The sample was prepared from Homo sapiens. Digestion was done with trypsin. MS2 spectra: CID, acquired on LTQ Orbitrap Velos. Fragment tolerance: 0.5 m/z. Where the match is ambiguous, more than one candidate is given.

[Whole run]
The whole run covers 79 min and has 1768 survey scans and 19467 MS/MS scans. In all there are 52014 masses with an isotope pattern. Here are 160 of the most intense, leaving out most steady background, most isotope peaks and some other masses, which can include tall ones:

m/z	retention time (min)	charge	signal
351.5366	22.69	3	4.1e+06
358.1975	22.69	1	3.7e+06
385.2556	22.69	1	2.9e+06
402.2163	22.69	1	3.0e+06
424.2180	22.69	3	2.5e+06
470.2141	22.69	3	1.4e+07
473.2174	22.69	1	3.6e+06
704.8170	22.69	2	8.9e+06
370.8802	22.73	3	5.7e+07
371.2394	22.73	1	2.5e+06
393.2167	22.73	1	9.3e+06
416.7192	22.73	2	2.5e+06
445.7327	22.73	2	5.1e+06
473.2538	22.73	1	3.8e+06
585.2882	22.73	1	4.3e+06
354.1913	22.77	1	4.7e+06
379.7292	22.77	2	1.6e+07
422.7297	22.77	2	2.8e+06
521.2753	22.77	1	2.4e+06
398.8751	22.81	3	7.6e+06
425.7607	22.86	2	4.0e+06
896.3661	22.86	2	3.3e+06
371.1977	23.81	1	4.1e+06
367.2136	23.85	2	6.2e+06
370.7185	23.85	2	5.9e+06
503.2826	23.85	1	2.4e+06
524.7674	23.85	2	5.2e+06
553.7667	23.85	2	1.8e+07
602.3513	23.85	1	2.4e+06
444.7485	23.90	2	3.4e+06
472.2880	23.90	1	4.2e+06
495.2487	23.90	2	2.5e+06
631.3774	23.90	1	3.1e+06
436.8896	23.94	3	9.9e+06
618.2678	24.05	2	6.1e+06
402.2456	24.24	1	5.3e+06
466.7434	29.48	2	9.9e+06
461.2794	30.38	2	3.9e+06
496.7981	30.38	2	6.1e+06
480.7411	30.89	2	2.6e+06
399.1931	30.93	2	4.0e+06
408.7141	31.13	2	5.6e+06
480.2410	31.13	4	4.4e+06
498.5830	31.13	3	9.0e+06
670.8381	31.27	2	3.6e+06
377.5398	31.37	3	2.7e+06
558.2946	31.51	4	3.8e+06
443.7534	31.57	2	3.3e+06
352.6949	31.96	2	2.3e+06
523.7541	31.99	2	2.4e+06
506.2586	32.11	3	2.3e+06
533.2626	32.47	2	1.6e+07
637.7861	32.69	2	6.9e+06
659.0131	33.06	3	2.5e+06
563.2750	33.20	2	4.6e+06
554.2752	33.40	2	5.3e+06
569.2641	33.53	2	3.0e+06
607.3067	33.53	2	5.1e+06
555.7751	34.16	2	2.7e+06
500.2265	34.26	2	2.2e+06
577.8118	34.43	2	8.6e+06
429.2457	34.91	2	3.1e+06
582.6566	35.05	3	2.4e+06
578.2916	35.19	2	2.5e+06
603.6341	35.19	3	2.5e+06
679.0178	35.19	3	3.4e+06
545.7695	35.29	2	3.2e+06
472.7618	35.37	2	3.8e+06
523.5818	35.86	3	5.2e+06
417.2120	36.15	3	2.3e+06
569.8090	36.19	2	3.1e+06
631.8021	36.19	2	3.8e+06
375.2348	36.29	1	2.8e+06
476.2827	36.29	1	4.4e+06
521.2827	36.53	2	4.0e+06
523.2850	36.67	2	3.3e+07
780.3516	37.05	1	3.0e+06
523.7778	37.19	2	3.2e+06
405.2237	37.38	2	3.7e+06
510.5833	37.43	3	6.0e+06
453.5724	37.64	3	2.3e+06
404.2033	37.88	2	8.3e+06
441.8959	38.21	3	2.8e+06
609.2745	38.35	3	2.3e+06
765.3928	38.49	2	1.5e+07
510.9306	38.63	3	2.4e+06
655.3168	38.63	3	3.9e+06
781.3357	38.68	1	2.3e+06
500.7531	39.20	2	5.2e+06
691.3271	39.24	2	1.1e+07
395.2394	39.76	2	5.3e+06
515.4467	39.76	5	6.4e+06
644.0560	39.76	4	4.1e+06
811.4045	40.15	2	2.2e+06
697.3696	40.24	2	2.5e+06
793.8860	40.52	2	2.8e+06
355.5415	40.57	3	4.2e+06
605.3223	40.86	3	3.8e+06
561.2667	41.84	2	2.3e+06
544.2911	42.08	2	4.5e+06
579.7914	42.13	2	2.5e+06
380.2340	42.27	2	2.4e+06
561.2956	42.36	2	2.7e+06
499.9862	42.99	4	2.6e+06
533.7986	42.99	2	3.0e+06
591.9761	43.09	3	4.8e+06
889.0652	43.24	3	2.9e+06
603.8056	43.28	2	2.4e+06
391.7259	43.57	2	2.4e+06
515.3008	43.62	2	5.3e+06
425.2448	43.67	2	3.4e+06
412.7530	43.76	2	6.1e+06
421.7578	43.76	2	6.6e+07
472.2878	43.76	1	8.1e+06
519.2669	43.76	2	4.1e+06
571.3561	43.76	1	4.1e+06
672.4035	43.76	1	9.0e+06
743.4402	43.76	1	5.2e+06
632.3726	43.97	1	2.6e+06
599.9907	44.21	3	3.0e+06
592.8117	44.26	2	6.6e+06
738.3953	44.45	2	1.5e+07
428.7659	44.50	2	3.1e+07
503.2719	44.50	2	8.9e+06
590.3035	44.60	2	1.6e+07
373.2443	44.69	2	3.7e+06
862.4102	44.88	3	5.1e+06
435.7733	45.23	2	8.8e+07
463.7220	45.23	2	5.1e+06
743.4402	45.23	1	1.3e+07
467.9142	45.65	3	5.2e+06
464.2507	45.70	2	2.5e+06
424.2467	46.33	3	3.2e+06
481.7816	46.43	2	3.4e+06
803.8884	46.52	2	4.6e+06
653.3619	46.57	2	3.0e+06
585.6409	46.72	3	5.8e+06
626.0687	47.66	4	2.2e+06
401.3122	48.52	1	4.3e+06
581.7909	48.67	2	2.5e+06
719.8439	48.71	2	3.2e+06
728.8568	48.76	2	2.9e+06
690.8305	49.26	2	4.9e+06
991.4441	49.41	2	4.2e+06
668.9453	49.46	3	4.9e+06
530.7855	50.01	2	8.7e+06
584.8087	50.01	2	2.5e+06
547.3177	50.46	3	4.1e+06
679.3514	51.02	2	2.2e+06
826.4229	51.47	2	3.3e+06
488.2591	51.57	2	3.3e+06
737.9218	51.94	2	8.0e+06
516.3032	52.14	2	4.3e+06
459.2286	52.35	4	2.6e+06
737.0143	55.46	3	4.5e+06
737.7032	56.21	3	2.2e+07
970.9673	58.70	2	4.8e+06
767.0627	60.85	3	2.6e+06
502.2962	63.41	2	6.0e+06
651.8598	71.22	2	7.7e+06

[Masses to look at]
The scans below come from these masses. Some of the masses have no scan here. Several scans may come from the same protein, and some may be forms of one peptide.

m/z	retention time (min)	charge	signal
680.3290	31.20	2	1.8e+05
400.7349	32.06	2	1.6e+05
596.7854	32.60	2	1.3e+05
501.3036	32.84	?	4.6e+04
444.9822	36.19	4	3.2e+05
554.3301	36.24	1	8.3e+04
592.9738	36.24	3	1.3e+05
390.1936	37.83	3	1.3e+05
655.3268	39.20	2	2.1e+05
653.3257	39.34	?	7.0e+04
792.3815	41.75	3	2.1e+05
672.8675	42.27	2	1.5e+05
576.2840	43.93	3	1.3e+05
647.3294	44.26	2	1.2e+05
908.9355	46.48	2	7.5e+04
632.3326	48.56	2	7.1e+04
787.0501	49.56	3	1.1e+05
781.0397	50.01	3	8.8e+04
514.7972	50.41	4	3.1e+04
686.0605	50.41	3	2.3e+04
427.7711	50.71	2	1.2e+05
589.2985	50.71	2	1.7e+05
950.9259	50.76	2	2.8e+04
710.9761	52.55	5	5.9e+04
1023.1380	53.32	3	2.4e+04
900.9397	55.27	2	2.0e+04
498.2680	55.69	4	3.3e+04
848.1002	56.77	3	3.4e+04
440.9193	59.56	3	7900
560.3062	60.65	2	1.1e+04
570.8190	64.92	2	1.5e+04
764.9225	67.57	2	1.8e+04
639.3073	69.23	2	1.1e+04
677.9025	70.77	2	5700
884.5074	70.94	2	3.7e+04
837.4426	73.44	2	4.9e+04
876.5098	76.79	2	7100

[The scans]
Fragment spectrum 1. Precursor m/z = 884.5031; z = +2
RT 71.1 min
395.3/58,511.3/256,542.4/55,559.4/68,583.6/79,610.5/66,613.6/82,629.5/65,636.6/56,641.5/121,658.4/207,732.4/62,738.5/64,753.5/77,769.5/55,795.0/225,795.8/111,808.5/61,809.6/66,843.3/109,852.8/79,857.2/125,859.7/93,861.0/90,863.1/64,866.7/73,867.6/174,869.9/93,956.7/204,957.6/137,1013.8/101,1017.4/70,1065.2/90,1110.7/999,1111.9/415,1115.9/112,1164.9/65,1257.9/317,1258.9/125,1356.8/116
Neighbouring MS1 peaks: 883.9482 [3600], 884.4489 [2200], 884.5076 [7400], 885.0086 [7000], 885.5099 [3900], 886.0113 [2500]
Peak annotations:
395.3: b4-NH3
511.3: b5
583.6: y5
629.5: y11^2
641.5: b6-NH3
658.4: b6
738.5: b7-NH3
852.8: b8
859.7: y7
1013.8: y9
1110.7: y10
1111.9: y10 isotope
1257.9: y11
1258.9: y11 isotope
1356.8: y12
Peptide matches:
* NVVVVFPPGEM(ox)PIILK (0.90)

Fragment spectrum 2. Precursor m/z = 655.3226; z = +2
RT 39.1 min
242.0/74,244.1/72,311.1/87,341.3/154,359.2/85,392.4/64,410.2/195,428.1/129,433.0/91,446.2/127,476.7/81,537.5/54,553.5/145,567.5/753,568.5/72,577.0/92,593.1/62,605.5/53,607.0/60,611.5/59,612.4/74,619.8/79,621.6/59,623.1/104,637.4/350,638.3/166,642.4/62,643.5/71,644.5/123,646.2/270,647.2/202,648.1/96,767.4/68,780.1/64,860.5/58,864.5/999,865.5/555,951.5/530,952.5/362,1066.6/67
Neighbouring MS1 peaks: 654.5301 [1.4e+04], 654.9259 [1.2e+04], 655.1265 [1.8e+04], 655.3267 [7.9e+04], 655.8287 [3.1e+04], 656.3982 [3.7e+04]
Peak annotations:
242.0: b3-H2O
244.1: y2
341.3: b4-H2O
359.2: b4
428.1: b5-H2O
433.0: y8^2
446.2: b5
476.7: y9^2
567.5: y11-H2O^2
619.8: y12^2
646.2: parent-H2O^2
767.4: y7
864.5: y8
865.5: y8 isotope
951.5: y9
952.5: y9 isotope
1066.6: b11
Peptide matches:
* ASTVSPGGYM(ox)VPK (0.90)

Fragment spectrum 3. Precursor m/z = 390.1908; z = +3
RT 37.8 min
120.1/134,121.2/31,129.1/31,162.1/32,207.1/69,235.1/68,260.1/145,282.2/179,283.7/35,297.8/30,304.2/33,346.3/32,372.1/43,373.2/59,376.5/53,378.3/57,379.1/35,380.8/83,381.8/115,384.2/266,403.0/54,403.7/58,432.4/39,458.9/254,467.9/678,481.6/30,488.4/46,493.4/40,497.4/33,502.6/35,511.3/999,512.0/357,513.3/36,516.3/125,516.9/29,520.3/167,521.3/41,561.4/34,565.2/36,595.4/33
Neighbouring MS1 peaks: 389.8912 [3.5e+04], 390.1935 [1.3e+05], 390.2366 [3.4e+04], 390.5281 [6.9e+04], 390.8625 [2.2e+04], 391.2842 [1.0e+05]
Peak annotations:
120.1: imm. F
207.1: a2
235.1: b2
282.2: y4^2
304.2: y2
384.2: parent-H2O^3
458.9: y7-H2O^2
467.9: y7^2
511.3: y8^2
Peptide matches:
* FSELEMKER (0.99)

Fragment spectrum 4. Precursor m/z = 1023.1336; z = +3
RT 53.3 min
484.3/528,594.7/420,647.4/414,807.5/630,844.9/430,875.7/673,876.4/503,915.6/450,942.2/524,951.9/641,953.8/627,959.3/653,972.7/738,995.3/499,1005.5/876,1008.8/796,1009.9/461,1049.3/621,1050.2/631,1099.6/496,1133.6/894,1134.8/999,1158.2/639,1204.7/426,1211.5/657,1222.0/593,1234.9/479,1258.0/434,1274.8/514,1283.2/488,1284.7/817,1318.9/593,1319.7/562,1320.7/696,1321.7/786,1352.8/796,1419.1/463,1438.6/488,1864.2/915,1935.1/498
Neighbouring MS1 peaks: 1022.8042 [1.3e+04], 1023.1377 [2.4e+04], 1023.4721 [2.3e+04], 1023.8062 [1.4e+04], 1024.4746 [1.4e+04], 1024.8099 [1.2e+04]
Peak annotations:
484.3: b5-H2O
1005.5: y18^2
1049.3: y19^2
1133.6: y10
1204.7: y11
1211.5: y22^2
1283.2: y24^2
1318.9: y25^2
Peptide matches:
* DLDSASGPQVSNFTQTVDAPNSM(ox)GLEQNK with an M+1 precursor (0.80)
* DLDSASGPQVSNFTQTVDAP(ox)NSMGLEQNK with an M+1 precursor (0.05)
* something unlisted (0.15)
Positional isomers that this scan does not fully resolve.

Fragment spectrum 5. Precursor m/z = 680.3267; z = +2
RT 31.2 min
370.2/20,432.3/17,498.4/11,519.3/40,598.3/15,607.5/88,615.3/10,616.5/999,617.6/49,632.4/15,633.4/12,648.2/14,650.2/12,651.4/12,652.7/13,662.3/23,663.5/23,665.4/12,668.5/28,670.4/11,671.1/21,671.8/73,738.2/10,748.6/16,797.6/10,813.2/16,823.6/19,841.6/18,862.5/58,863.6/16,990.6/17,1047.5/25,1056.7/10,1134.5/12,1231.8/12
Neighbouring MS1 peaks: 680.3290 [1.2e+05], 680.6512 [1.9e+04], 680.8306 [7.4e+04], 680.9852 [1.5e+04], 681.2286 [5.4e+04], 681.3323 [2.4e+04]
Peak annotations:
370.2: b5
432.3: y3
519.3: y4
607.5: y11-H2O^2
616.5: y11^2
632.4: y5
862.5: y7
863.6: y7 isotope
1047.5: y9
Peptide matches:
* GAPSGQTELSQER (0.99)

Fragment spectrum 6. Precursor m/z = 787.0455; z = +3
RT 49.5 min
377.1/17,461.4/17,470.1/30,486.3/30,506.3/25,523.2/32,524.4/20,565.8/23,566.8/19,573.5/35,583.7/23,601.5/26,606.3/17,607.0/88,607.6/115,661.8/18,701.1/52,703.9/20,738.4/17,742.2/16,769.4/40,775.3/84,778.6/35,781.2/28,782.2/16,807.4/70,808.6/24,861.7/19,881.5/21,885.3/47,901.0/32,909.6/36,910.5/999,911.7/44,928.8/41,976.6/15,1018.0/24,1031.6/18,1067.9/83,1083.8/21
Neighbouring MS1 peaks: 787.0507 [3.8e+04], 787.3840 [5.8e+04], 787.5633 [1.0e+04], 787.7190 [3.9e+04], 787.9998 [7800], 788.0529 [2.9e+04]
Peak annotations:
486.3: y4
523.2: b5-H2O
565.8: b11-H2O^2
573.5: y5
781.2: parent-H2O^3
807.4: y7
808.6: y7 isotope
901.0: y17-H2O^2
1018.0: y19^2
1067.9: y20^2
Peptide matches:
* QPVSEPPADQVASDMPHSPTLR (0.90)

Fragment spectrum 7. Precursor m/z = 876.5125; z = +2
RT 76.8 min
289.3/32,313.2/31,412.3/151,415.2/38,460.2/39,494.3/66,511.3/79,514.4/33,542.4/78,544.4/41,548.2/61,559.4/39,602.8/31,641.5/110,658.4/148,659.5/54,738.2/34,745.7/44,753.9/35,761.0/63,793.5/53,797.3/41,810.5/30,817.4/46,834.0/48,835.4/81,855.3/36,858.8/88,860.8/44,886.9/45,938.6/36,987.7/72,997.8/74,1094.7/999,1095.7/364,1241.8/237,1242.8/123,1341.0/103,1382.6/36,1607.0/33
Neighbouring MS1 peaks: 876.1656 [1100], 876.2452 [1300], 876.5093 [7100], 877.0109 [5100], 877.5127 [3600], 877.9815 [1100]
Compared with scan 1, this peptide measures about 15.98 Da lighter. Shared peaks include scan 1's b5 and b6. Moved by the same mass: that scan's y10 to 1094.7, y11 to 1241.8, y12 to 1341.0.
Peak annotations:
313.2: b3
412.3: b4
494.3: b5-NH3
511.3: b5
548.2: y10^2
641.5: b6-NH3
658.4: b6
659.5: b6 isotope
761.0: y14-H2O^2
1094.7: y10
1095.7: y10 isotope
1241.8: y11
1242.8: y11 isotope
1341.0: y12
Peptide matches:
* NVVVVFPPGEMPIILK (0.90)

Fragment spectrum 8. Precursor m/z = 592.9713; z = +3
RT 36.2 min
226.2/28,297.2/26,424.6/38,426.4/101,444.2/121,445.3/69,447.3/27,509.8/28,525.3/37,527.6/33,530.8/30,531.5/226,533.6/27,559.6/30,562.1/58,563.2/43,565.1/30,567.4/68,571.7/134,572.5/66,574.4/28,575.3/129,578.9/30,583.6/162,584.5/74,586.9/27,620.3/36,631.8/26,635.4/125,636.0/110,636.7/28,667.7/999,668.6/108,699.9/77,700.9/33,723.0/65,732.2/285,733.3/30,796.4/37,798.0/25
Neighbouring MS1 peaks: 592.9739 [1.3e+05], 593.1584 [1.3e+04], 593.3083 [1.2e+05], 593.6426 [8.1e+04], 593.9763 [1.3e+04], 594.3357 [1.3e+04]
Peak annotations:
297.2: b3-H2O
426.4: y4
444.2: b4
620.3: y6
667.7: y12^2
732.2: y13^2
Peptide matches:
* ADKEPLEM(ox)ARPPGPPR (0.90)

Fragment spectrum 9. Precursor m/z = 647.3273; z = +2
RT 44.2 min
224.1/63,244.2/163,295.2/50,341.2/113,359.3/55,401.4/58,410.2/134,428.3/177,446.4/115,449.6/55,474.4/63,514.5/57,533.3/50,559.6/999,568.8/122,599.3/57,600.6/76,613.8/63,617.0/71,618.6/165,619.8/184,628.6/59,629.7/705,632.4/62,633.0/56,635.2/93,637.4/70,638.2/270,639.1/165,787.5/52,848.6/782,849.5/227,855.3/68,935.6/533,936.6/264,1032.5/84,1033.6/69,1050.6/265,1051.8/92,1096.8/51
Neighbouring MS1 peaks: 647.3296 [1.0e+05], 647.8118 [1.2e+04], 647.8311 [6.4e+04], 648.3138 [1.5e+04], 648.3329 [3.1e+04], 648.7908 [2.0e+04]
Relative to scan 2, the neutral mass is about 15.99 Da lighter. Shared peaks include scan 2's b4, b5 and y2. Moved by the same mass: scan 2's b11 to 1050.6, y8 to 848.6, y9 to 935.6.
Peak annotations:
244.2: y2
341.2: b4-H2O
359.3: b4
428.3: b5-H2O
446.4: b5
474.4: y4
559.6: y11-H2O^2
568.8: y11^2
600.6: b7
637.4: y5
848.6: y8
849.5: y8 isotope
935.6: y9
936.6: y9 isotope
1050.6: b11
1051.8: b11 isotope
Peptide matches:
* ASTVSPGGYMVPK (0.99)

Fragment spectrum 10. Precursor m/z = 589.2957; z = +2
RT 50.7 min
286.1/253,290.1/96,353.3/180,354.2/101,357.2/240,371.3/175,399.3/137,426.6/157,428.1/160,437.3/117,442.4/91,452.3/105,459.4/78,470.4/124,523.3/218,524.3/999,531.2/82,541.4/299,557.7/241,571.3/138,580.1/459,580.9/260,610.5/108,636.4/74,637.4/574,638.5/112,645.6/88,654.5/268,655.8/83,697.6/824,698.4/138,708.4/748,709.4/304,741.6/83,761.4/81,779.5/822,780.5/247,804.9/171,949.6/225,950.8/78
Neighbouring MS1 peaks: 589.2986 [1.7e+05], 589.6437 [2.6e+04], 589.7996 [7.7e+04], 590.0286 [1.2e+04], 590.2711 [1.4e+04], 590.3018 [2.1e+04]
Peak annotations:
286.1: b3
290.1: y2
371.3: a4
399.3: b4
437.3: y3
452.3: b5-H2O
470.4: b5
523.3: b6-H2O
524.3: y4
541.4: b6
580.1: parent-H2O^2
636.4: b7-H2O
637.4: y5
638.5: y5 isotope
654.5: b7
708.4: y6
709.4: y6 isotope
741.6: b8
761.4: y7-H2O
779.5: y7
780.5: y7 isotope
949.6: y9
950.8: y9 isotope
Peptide matches:
* IDGLAALSM(ox)DR (0.99)

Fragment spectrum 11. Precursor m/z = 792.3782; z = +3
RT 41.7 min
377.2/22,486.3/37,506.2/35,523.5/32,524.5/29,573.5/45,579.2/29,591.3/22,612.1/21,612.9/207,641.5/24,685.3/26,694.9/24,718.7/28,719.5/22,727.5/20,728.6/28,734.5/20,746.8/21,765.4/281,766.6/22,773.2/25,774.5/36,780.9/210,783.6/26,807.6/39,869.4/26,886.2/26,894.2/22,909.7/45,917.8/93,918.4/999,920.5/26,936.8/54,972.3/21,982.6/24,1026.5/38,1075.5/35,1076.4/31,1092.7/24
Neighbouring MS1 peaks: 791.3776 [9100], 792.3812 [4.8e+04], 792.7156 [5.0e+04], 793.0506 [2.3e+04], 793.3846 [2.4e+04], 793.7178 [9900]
Peak annotations:
573.5: y5
807.6: y7
917.8: y17^2
982.6: y18^2
Peptide matches:
* QPVSEPPADQVASDM(ox)PHSPTLR (0.90)

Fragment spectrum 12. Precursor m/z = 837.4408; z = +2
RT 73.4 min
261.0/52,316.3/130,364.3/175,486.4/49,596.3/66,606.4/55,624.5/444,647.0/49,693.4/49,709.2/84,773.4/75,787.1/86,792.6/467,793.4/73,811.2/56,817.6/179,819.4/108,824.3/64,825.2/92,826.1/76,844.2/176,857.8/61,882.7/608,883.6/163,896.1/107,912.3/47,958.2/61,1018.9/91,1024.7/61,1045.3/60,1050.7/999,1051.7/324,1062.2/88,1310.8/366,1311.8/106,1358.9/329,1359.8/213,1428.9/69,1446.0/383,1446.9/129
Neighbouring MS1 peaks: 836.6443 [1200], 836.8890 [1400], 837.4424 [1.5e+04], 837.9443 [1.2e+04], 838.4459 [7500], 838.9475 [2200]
Peak annotations:
316.3: y3
364.3: b3
486.4: y5
596.3: a5
606.4: b5-H2O
624.5: b5
693.4: a6
792.6: b7
793.4: b7 isotope
882.7: y9
883.6: y9 isotope
1050.7: y11
1051.7: y11 isotope
1310.8: y13
1311.8: y13 isotope
1358.9: b13
1359.8: b13 isotope
1428.9: b14-NH3
1446.0: b14
1446.9: b14 isotope
Peptide matches:
* SYLPYPAPEGIAVSPL (0.90)

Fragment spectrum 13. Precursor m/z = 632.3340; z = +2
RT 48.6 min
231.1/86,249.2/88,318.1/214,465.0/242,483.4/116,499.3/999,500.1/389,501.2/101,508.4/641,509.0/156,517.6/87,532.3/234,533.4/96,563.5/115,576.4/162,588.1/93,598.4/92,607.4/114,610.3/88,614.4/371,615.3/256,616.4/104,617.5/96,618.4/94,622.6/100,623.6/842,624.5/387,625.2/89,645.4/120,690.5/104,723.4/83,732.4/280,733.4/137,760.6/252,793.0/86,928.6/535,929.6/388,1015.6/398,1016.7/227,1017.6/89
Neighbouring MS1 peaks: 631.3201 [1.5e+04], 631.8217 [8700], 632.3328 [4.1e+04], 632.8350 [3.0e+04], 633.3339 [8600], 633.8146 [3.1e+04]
Peak annotations:
231.1: b2-H2O
249.2: b2
318.1: b3-H2O
465.0: y9^2
508.4: y10^2
532.3: y5 or b5
623.6: parent-H2O^2
645.4: y6
732.4: y7 or b7
928.6: y9
929.6: y9 isotope
1015.6: y10
1016.7: y10 isotope
Peptide matches:
* FTSPVSLEAQGK (0.90)

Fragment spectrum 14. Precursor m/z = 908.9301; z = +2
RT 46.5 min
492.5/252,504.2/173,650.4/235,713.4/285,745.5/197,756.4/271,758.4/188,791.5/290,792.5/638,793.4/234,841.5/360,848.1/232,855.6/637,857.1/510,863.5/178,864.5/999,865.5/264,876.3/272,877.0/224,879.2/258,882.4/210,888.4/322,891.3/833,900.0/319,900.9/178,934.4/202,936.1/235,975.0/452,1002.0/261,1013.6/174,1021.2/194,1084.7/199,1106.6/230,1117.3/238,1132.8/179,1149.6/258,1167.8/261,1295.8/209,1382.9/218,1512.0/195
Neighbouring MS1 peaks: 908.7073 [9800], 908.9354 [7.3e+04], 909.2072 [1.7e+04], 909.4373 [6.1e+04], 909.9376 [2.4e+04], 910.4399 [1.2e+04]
Peak annotations:
492.5: b4
650.4: y6
863.5: b7-NH3
864.5: b15^2
900.0: parent-H2O^2
1084.7: y10
1149.6: b10-H2O
1167.8: b10
1295.8: b11
1382.9: b12
1512.0: b13
Peptide matches:
* NTLYLQM(ox)SSLKSEDTA (0.65)
* something unlisted (0.35)

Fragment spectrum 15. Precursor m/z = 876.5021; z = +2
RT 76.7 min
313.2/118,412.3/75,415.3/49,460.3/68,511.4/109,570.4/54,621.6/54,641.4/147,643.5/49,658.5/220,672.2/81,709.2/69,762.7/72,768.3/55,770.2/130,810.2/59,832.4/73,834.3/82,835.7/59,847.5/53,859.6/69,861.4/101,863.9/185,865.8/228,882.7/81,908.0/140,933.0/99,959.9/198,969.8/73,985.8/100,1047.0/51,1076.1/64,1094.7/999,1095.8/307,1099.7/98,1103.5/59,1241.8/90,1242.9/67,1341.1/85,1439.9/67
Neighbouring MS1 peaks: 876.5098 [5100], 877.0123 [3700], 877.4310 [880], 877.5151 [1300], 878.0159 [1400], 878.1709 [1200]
The same precursor as scan 7 and at about the same time. The peaks in common include that scan's b3, b4, b5, b6, y10 and y11.
Peak annotations:
313.2: b3
412.3: b4
511.4: b5
621.6: y11^2
641.4: b6-NH3
658.5: b6
770.2: y14^2
1094.7: y10
1095.8: y10 isotope
1241.8: y11
1242.9: y11 isotope
1439.9: y13
Peptide matches:
* NVVVVFPPGEMPIILK (0.90)

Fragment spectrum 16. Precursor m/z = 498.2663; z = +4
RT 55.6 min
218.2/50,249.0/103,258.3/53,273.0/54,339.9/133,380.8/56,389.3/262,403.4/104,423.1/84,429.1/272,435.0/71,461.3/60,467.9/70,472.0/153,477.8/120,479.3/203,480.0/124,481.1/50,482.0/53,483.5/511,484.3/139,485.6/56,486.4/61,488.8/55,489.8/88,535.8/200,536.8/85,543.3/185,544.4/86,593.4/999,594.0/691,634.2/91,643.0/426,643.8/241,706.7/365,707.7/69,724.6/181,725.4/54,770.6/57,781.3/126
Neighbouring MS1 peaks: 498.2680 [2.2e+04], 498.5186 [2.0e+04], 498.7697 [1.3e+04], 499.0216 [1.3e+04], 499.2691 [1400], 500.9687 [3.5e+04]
Peak annotations:
218.2: y2
403.4: b7^2
429.1: y11^3 or b11-H2O^3
479.3: y8^2
483.5: y12^3
535.8: y9^2
543.3: b5
544.4: b5 isotope
593.4: y10^2
643.0: y11^2
724.6: y12^2
781.3: b13^2
Peptide matches:
* SDKLVYVDLLREEPDAK (0.99)

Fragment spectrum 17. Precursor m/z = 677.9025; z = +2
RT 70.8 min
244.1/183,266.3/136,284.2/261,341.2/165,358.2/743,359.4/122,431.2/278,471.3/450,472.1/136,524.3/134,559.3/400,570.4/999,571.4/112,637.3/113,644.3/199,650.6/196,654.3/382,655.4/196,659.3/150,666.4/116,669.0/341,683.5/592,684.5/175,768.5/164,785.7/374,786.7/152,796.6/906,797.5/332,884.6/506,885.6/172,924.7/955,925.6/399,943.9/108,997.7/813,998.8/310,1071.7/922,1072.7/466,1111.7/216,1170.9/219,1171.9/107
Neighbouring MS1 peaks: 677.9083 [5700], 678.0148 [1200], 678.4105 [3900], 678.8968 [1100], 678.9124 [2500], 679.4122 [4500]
Peak annotations:
244.1: y2
266.3: b3-H2O
284.2: b3
341.2: y3-NH3
358.2: y3
359.4: y3 isotope
431.2: b4
471.3: y4
472.1: y4 isotope
559.3: b5
570.4: y5
571.4: y5 isotope
654.3: b6-H2O
666.4: y6-NH3
669.0: parent-H2O^2
683.5: y6
684.5: y6 isotope
768.5: b7-NH3
796.6: y7
797.5: y7 isotope
884.6: b8
885.6: b8 isotope
924.7: y8
925.6: y8 isotope
997.7: b9
998.8: b9 isotope
1071.7: y9
1072.7: y9 isotope
1111.7: b10
1170.9: y10
1171.9: y10 isotope
Peptide matches:
* SPVFQLIVINPK (0.99)

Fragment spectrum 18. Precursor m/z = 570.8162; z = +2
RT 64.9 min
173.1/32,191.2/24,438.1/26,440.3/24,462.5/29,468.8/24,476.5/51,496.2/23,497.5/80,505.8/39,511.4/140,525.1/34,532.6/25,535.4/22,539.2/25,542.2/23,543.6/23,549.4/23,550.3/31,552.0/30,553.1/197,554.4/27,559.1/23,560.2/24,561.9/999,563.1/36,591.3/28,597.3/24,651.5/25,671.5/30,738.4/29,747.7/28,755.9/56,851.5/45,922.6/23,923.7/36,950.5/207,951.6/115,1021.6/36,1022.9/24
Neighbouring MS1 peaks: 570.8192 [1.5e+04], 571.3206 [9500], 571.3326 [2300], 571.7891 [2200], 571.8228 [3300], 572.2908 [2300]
Peak annotations:
191.2: y2
476.5: b4
511.4: b9^2
550.3: y5
561.9: parent-H2O^2
591.3: b5
738.4: b6
851.5: b7
950.5: b8
951.6: b8 isotope
1021.6: b9
Peptide matches:
* ISKFDFLVAT (0.99)

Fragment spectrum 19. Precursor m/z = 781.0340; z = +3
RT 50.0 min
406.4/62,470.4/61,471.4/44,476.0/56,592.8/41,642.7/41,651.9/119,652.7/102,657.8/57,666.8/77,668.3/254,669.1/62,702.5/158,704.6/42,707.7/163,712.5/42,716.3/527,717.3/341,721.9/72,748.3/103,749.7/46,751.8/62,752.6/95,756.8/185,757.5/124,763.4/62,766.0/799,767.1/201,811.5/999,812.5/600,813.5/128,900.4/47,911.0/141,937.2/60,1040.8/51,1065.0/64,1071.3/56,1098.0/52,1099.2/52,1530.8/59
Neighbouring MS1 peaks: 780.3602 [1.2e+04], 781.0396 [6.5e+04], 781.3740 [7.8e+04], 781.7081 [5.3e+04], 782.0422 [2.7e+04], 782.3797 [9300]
Peak annotations:
406.4: y7^2
470.4: y4
651.9: b13^2
712.5: y13-H2O^2
716.3: b14^2
748.3: y21^3
756.8: b15-H2O^2
766.0: b15^2
811.5: y7
812.5: y7 isotope
900.4: b9
1040.8: y19-H2O^2
1098.0: b21^2
1530.8: b15
Peptide matches:
* VSGDSSHTETTAEEVPEDPLLK (0.90)

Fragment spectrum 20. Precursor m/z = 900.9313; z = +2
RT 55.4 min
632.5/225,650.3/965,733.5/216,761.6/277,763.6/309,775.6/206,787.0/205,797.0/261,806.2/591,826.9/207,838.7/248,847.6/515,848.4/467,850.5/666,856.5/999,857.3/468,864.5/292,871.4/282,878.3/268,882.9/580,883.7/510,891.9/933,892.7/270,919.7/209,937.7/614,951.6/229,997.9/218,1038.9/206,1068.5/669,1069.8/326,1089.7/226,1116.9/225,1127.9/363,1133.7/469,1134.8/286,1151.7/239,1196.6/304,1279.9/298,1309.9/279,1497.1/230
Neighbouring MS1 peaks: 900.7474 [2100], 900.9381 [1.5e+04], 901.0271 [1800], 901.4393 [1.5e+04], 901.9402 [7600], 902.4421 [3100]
Peak annotations:
650.3: y6
733.5: b6
763.6: y7
806.2: b14^2
850.5: y8
856.5: b15^2
864.5: b7
891.9: parent-H2O^2
937.7: y9
951.6: b8
1068.5: y10
1133.7: b10-H2O
1134.8: b10-H2O isotope
1151.7: b10
1196.6: y11
1279.9: b11
1309.9: y12
Peptide matches:
* NTLYLQMSSLKSEDTA (0.99)

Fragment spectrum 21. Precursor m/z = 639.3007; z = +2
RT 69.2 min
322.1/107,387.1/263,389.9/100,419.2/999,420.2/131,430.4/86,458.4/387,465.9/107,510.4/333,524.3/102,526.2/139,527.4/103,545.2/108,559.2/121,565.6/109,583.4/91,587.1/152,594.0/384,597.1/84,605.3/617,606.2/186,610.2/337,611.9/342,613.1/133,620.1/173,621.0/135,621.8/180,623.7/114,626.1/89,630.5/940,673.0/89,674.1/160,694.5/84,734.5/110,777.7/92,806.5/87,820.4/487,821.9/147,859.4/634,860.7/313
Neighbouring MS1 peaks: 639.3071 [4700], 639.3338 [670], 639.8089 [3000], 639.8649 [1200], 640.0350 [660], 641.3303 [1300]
Peak annotations:
322.1: y2
387.1: b4
419.2: y3
420.2: y3 isotope
510.4: y9^2
545.2: b6
605.3: y4
606.2: y4 isotope
630.5: parent-H2O^2
820.4: y6
859.4: b8
Peptide matches:
* (pyro)-QFAGASQWPFR (0.99)

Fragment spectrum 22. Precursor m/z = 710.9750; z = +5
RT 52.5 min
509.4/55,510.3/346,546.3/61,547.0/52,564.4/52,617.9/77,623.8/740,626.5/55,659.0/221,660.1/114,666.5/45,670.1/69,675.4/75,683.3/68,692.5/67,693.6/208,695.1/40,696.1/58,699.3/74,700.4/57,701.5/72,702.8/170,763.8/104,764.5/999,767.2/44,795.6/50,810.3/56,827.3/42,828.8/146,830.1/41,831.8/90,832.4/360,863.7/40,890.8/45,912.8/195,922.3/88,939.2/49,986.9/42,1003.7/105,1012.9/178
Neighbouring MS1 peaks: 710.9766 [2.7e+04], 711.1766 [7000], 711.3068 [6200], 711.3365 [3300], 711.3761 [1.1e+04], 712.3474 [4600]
Peak annotations:
623.8: y11^2
659.0: y12^2
764.5: y14^2
828.8: y15^2
912.8: b18^2 or y17-H2O^2
1003.7: b20-H2O^2
1012.9: b20^2
Peptide matches:
* ILSSM(ox)GNDDKSSIAGSEDAEPLAPPIKPIKPVTR with an M+1 precursor (0.55)
* ILSSM(ox)GN(deam)DDKSSIAGSEDAEPLAPPIKPIKPVTR (0.30)
* something unlisted (0.15)
Either deamidation, or the instrument picked a heavier isotope.

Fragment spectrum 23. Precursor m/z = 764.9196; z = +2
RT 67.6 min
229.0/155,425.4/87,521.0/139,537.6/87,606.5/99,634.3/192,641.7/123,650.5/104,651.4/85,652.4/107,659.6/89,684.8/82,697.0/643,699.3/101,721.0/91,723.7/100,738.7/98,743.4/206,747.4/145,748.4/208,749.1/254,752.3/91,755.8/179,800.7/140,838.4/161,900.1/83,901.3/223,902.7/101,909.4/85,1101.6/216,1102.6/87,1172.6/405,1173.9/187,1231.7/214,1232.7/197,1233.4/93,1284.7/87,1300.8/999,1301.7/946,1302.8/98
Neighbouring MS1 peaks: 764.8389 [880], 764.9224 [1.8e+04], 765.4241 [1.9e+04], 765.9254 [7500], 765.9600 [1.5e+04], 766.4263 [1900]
Peak annotations:
229.0: y2
634.3: b6-NH3
755.8: parent-H2O^2
901.3: b8
1101.6: b10
1102.6: b10 isotope
1172.6: b11
1231.7: y11
1232.7: y11 isotope
1300.8: b12
1301.7: b12 isotope
Peptide matches:
* ALLPQQSYSLAQPL (0.99)

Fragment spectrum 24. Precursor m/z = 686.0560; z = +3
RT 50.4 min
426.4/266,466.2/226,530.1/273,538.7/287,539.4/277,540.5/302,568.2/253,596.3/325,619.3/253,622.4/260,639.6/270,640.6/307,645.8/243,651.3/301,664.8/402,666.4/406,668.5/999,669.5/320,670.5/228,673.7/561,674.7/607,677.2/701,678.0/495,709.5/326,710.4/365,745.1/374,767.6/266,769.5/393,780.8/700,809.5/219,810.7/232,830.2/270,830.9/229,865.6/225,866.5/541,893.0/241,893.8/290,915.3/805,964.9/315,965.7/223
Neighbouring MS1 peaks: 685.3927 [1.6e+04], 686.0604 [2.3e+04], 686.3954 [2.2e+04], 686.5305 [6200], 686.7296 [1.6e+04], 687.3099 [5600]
Peak annotations:
466.2: y4
539.4: b13^2
568.2: b14^2 or b6
596.3: y12^2
645.8: y13^2
673.7: y14^2
674.7: b16^2
709.5: y15^2
710.4: b8
745.1: y16^2
767.6: b9
780.8: y17^2
809.5: y7
830.2: y18^2
865.6: y19^2
866.5: b10
893.0: b20^2
915.3: y20^2
964.9: y21^2
Peptide matches:
* KVVAVAAAGVGGPGLTELGHPR (0.99)

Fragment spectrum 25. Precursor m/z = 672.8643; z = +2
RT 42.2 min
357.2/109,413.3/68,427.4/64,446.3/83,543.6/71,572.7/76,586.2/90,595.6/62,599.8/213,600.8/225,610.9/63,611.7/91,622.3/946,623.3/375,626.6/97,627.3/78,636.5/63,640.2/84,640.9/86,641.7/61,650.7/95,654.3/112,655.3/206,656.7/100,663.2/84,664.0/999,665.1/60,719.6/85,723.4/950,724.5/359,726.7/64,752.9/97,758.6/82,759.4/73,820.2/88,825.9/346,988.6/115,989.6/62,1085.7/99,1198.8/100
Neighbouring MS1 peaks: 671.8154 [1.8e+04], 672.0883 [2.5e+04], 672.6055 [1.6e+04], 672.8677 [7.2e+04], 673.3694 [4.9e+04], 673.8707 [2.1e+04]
Peak annotations:
357.2: b3 or y3-H2O
543.6: b11^2
622.3: b6
623.3: b6 isotope
626.6: y6
664.0: parent-H2O^2
719.6: b7
723.4: y7
724.5: y7 isotope
988.6: y10
989.6: y10 isotope
1085.7: b11
1198.8: b12
Peptide matches:
* LSRPPAPPPGDLQ (0.99)

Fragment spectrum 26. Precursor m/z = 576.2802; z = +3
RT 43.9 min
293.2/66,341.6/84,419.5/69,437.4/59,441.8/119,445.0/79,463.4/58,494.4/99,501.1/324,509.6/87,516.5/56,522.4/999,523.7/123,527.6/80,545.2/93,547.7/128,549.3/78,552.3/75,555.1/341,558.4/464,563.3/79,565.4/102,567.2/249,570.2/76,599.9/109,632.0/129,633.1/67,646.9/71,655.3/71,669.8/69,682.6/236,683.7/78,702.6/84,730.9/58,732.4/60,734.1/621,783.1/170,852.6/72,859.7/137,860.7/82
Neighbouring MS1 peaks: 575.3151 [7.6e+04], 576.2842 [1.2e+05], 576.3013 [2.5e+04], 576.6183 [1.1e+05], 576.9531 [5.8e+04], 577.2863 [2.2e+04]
Peak annotations:
293.2: y7^2
341.6: y8^2
509.6: y11^2
522.4: y16^3
523.7: b9^2
558.4: y12^2
567.2: y7-H2O
632.0: y13^2
682.6: y8
683.7: y8 isotope
734.1: y15^2
Peptide matches:
* YPGFM(ox)PQAHPGLGGGPK (0.90)

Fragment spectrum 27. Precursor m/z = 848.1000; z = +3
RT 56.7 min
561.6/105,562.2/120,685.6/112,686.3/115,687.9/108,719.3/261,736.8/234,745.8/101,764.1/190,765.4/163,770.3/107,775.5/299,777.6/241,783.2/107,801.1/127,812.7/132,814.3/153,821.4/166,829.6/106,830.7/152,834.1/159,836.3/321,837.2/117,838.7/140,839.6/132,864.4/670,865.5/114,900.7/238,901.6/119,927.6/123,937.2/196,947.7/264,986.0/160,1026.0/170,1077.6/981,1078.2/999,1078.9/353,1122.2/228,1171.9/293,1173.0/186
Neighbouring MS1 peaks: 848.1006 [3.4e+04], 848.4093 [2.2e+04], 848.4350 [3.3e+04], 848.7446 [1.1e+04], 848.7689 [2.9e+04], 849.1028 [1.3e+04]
Peak annotations:
687.9: y12^2
736.8: y13^2
777.6: y7
864.4: y8
865.5: y8 isotope
900.7: y16^2
1077.6: y20^2
1171.9: y22^2
Peptide matches:
* ISTSPSVALSKPYM(ox)TVSSEFPAAR (0.90)

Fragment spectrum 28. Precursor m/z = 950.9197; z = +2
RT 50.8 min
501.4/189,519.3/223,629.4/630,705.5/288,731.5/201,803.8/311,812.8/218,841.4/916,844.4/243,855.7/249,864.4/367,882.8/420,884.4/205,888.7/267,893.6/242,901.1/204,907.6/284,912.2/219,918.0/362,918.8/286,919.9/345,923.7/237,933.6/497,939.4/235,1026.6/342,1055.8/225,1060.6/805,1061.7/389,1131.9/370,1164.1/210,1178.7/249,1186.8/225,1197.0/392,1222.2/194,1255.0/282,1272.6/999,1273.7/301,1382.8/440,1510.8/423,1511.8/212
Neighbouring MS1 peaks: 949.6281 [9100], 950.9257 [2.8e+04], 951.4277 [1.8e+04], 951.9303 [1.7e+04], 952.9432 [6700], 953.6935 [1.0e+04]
Peak annotations:
501.4: y5-H2O
519.3: y5
629.4: b5
705.5: y6
812.8: b13^2
841.4: b7
1060.6: y9
1061.7: y9 isotope
1178.7: b10-H2O
1272.6: y11
1273.7: y11 isotope
1382.8: b11
1510.8: b12
1511.8: b12 isotope
Peptide matches:
* IKEEEPDPEEWQLSGD (0.99)

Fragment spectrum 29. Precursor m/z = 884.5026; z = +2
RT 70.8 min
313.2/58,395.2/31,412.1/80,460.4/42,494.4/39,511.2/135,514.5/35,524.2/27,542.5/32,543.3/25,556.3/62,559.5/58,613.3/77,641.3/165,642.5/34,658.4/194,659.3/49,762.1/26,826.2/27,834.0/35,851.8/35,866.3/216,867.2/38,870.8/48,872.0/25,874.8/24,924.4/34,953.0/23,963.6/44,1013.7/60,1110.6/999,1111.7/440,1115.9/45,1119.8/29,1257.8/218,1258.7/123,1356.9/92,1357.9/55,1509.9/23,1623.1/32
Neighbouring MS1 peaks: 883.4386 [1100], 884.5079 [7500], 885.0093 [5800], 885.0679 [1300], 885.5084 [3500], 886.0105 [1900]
The same precursor as scan 1 and at about the same time. The peaks in common include scan 1's b5, b6, y9, y10, y11 and y12.
Peak annotations:
313.2: b3
395.2: b4-NH3
412.1: b4
494.4: b5-NH3
511.2: b5
641.3: b6-NH3
642.5: b6-NH3 isotope
658.4: b6
659.3: b6 isotope
1013.7: y9
1110.6: y10
1111.7: y10 isotope
1257.8: y11
1258.7: y11 isotope
1356.9: y12
1357.9: y12 isotope
Peptide matches:
* NVVVVFPPGEM(ox)PIILK (0.90)

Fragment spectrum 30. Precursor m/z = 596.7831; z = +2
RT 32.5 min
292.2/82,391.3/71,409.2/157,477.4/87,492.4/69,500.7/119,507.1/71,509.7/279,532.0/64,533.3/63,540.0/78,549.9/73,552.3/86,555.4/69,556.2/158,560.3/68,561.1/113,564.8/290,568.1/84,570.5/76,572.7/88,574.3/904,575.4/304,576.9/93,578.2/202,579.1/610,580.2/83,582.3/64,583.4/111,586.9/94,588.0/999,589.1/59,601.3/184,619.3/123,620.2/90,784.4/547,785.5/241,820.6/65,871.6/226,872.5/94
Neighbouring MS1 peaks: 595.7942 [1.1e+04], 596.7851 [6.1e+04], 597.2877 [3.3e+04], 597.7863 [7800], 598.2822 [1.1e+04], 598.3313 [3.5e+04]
Peak annotations:
391.3: b4-H2O
409.2: b4
477.4: y4
574.3: y5
575.4: y5 isotope
588.0: parent-H2O^2
601.3: b6-H2O
619.3: b6
784.4: y7
785.5: y7 isotope
871.6: y8
872.5: y8 isotope
Peptide matches:
* SSM(ox)SPLPSQSR (0.99)

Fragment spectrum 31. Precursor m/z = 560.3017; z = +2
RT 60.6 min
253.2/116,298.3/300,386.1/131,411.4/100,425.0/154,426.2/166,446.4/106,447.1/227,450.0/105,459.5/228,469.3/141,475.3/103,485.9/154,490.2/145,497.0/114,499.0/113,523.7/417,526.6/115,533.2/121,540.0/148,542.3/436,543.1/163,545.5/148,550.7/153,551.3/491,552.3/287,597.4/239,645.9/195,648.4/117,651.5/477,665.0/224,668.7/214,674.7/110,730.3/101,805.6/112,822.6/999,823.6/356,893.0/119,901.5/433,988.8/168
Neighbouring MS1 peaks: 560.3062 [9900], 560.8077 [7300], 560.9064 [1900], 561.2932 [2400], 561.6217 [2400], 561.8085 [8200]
Peak annotations:
298.3: b3
469.3: y4
551.3: parent-H2O^2
597.4: y5
651.5: b6
822.6: y7
823.6: y7 isotope
901.5: b8
988.8: b9
Peptide matches:
* ALLPQQSYSL (0.98)

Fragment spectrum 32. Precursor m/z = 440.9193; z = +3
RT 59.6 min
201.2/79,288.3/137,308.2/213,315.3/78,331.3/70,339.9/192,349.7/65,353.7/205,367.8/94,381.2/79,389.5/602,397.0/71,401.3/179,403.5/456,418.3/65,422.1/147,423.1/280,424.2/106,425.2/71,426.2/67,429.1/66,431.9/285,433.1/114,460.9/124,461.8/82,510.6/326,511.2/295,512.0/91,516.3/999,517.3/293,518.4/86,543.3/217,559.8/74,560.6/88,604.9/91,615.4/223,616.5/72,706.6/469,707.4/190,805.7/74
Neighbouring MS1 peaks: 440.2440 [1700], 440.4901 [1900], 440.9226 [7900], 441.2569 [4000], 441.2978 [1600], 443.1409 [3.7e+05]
Relative to scan 16, the neutral mass is about 669.30 Da lighter. Shared peaks include that scan's b5 and b7^2. Moved by the same mass, divided by the ion's charge: that scan's y9^2 to 201.2 (y3^2 here), y11^2 to 308.2 (y5^2 here), y12^2 to 389.5 (y6^2 here).
Peak annotations:
201.2: y3^2
288.3: y2
308.2: y5^2
331.3: b3
353.7: b6^2
389.5: y6^2
401.3: y3
403.5: b7^2
460.9: b8^2
516.3: y4
543.3: b5
559.8: y9^2
615.4: y5
616.5: y5 isotope
706.6: b6
707.4: b6 isotope
Peptide matches:
* SDKLVYVDLLR (0.99)

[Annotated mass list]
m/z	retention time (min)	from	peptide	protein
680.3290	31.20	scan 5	GAPSGQTELSQER	AHDC1
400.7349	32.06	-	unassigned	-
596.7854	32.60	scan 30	SSM(ox)SPLPSQSR	AHDC1
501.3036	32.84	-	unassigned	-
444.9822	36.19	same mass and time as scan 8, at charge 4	ADKEPLEM(ox)ARPPGPPR	AHDC1
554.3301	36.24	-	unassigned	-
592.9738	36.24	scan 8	ADKEPLEM(ox)ARPPGPPR	AHDC1
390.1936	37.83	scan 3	FSELEMKER	BCOR
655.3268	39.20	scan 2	ASTVSPGGYM(ox)VPK	AHDC1
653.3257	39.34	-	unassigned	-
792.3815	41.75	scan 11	QPVSEPPADQVASDM(ox)PHSPTLR	BCOR
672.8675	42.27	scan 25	LSRPPAPPPGDLQ	AHDC1
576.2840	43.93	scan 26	YPGFM(ox)PQAHPGLGGGPK	AHDC1
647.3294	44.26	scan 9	ASTVSPGGYMVPK	AHDC1
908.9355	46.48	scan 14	NTLYLQM(ox)SSLKSEDTA (uncertain)	-
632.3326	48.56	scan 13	FTSPVSLEAQGK	PALB2
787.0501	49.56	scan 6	QPVSEPPADQVASDMPHSPTLR	BCOR
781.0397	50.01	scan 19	VSGDSSHTETTAEEVPEDPLLK	BCOR
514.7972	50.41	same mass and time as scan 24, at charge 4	KVVAVAAAGVGGPGLTELGHPR	AHDC1
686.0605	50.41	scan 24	KVVAVAAAGVGGPGLTELGHPR	AHDC1
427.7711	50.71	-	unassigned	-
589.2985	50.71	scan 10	IDGLAALSM(ox)DR	BCOR
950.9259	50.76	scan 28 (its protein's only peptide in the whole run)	IKEEEPDPEEWQLSGD	SP3 (rests on one peptide)
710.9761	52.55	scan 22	ILSSM(ox)GNDDKSSIAGSEDAEPLAPPIKPIKPVTR with an M+1 precursor (uncertain)	KMT2A
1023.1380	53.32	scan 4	DLDSASGPQVSNFTQTVDAPNSM(ox)GLEQNK with an M+1 precursor (site uncertain)	KMT2A
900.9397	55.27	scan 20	NTLYLQMSSLKSEDTA	-
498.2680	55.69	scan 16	SDKLVYVDLLREEPDAK	BCOR
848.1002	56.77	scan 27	ISTSPSVALSKPYM(ox)TVSSEFPAAR	BCOR
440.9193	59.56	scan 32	SDKLVYVDLLR	BCOR
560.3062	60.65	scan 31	ALLPQQSYSL	BCOR
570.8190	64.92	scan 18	ISKFDFLVAT	SYNRG
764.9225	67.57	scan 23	ALLPQQSYSLAQPL	BCOR
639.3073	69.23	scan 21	(pyro)-QFAGASQWPFR	AHDC1
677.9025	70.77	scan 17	SPVFQLIVINPK	PALB2
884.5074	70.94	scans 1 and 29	NVVVVFPPGEM(ox)PIILK	AHDC1
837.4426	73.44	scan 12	SYLPYPAPEGIAVSPL	BCOR
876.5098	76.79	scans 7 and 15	NVVVVFPPGEMPIILK	AHDC1

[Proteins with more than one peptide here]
- Scans 1, 2, 5, 7, 8, 9, 15, 21, 24, 25, 26, 29 and 30: 9 peptides of Transcription factor Gibbin (AHDC1, Q5TGY3). These scans cover residues 152-164, 529-544, 703-724, 820-832, 1060-1072, 1101-1111, 1321-1331, 1514-1529 and 1566-1582 of its 1603 residues.
- Scans 3, 6, 10, 11, 12, 16, 19, 23, 27, 31 and 32: 10 peptides of BCL-6 corepressor (BCOR, Q6W2J9). These scans cover residues 64-74, 220-233, 364-387, 656-671, 800-816, 1023-1031, 1110-1131 and 1138-1159 of its 1755 residues.
- Scans 4 and 22: 2 peptides of Histone-lysine N-methyltransferase 2A (KMT2A, Q03164). These scans cover residues 1104-1137 and 3471-3499 of its 3969 residues.
- Scans 13 and 17: 2 peptides of Partner and localizer of BRCA2 (PALB2, Q86YC2). These scans cover residues 283-294 and 1087-1098 of its 1186 residues.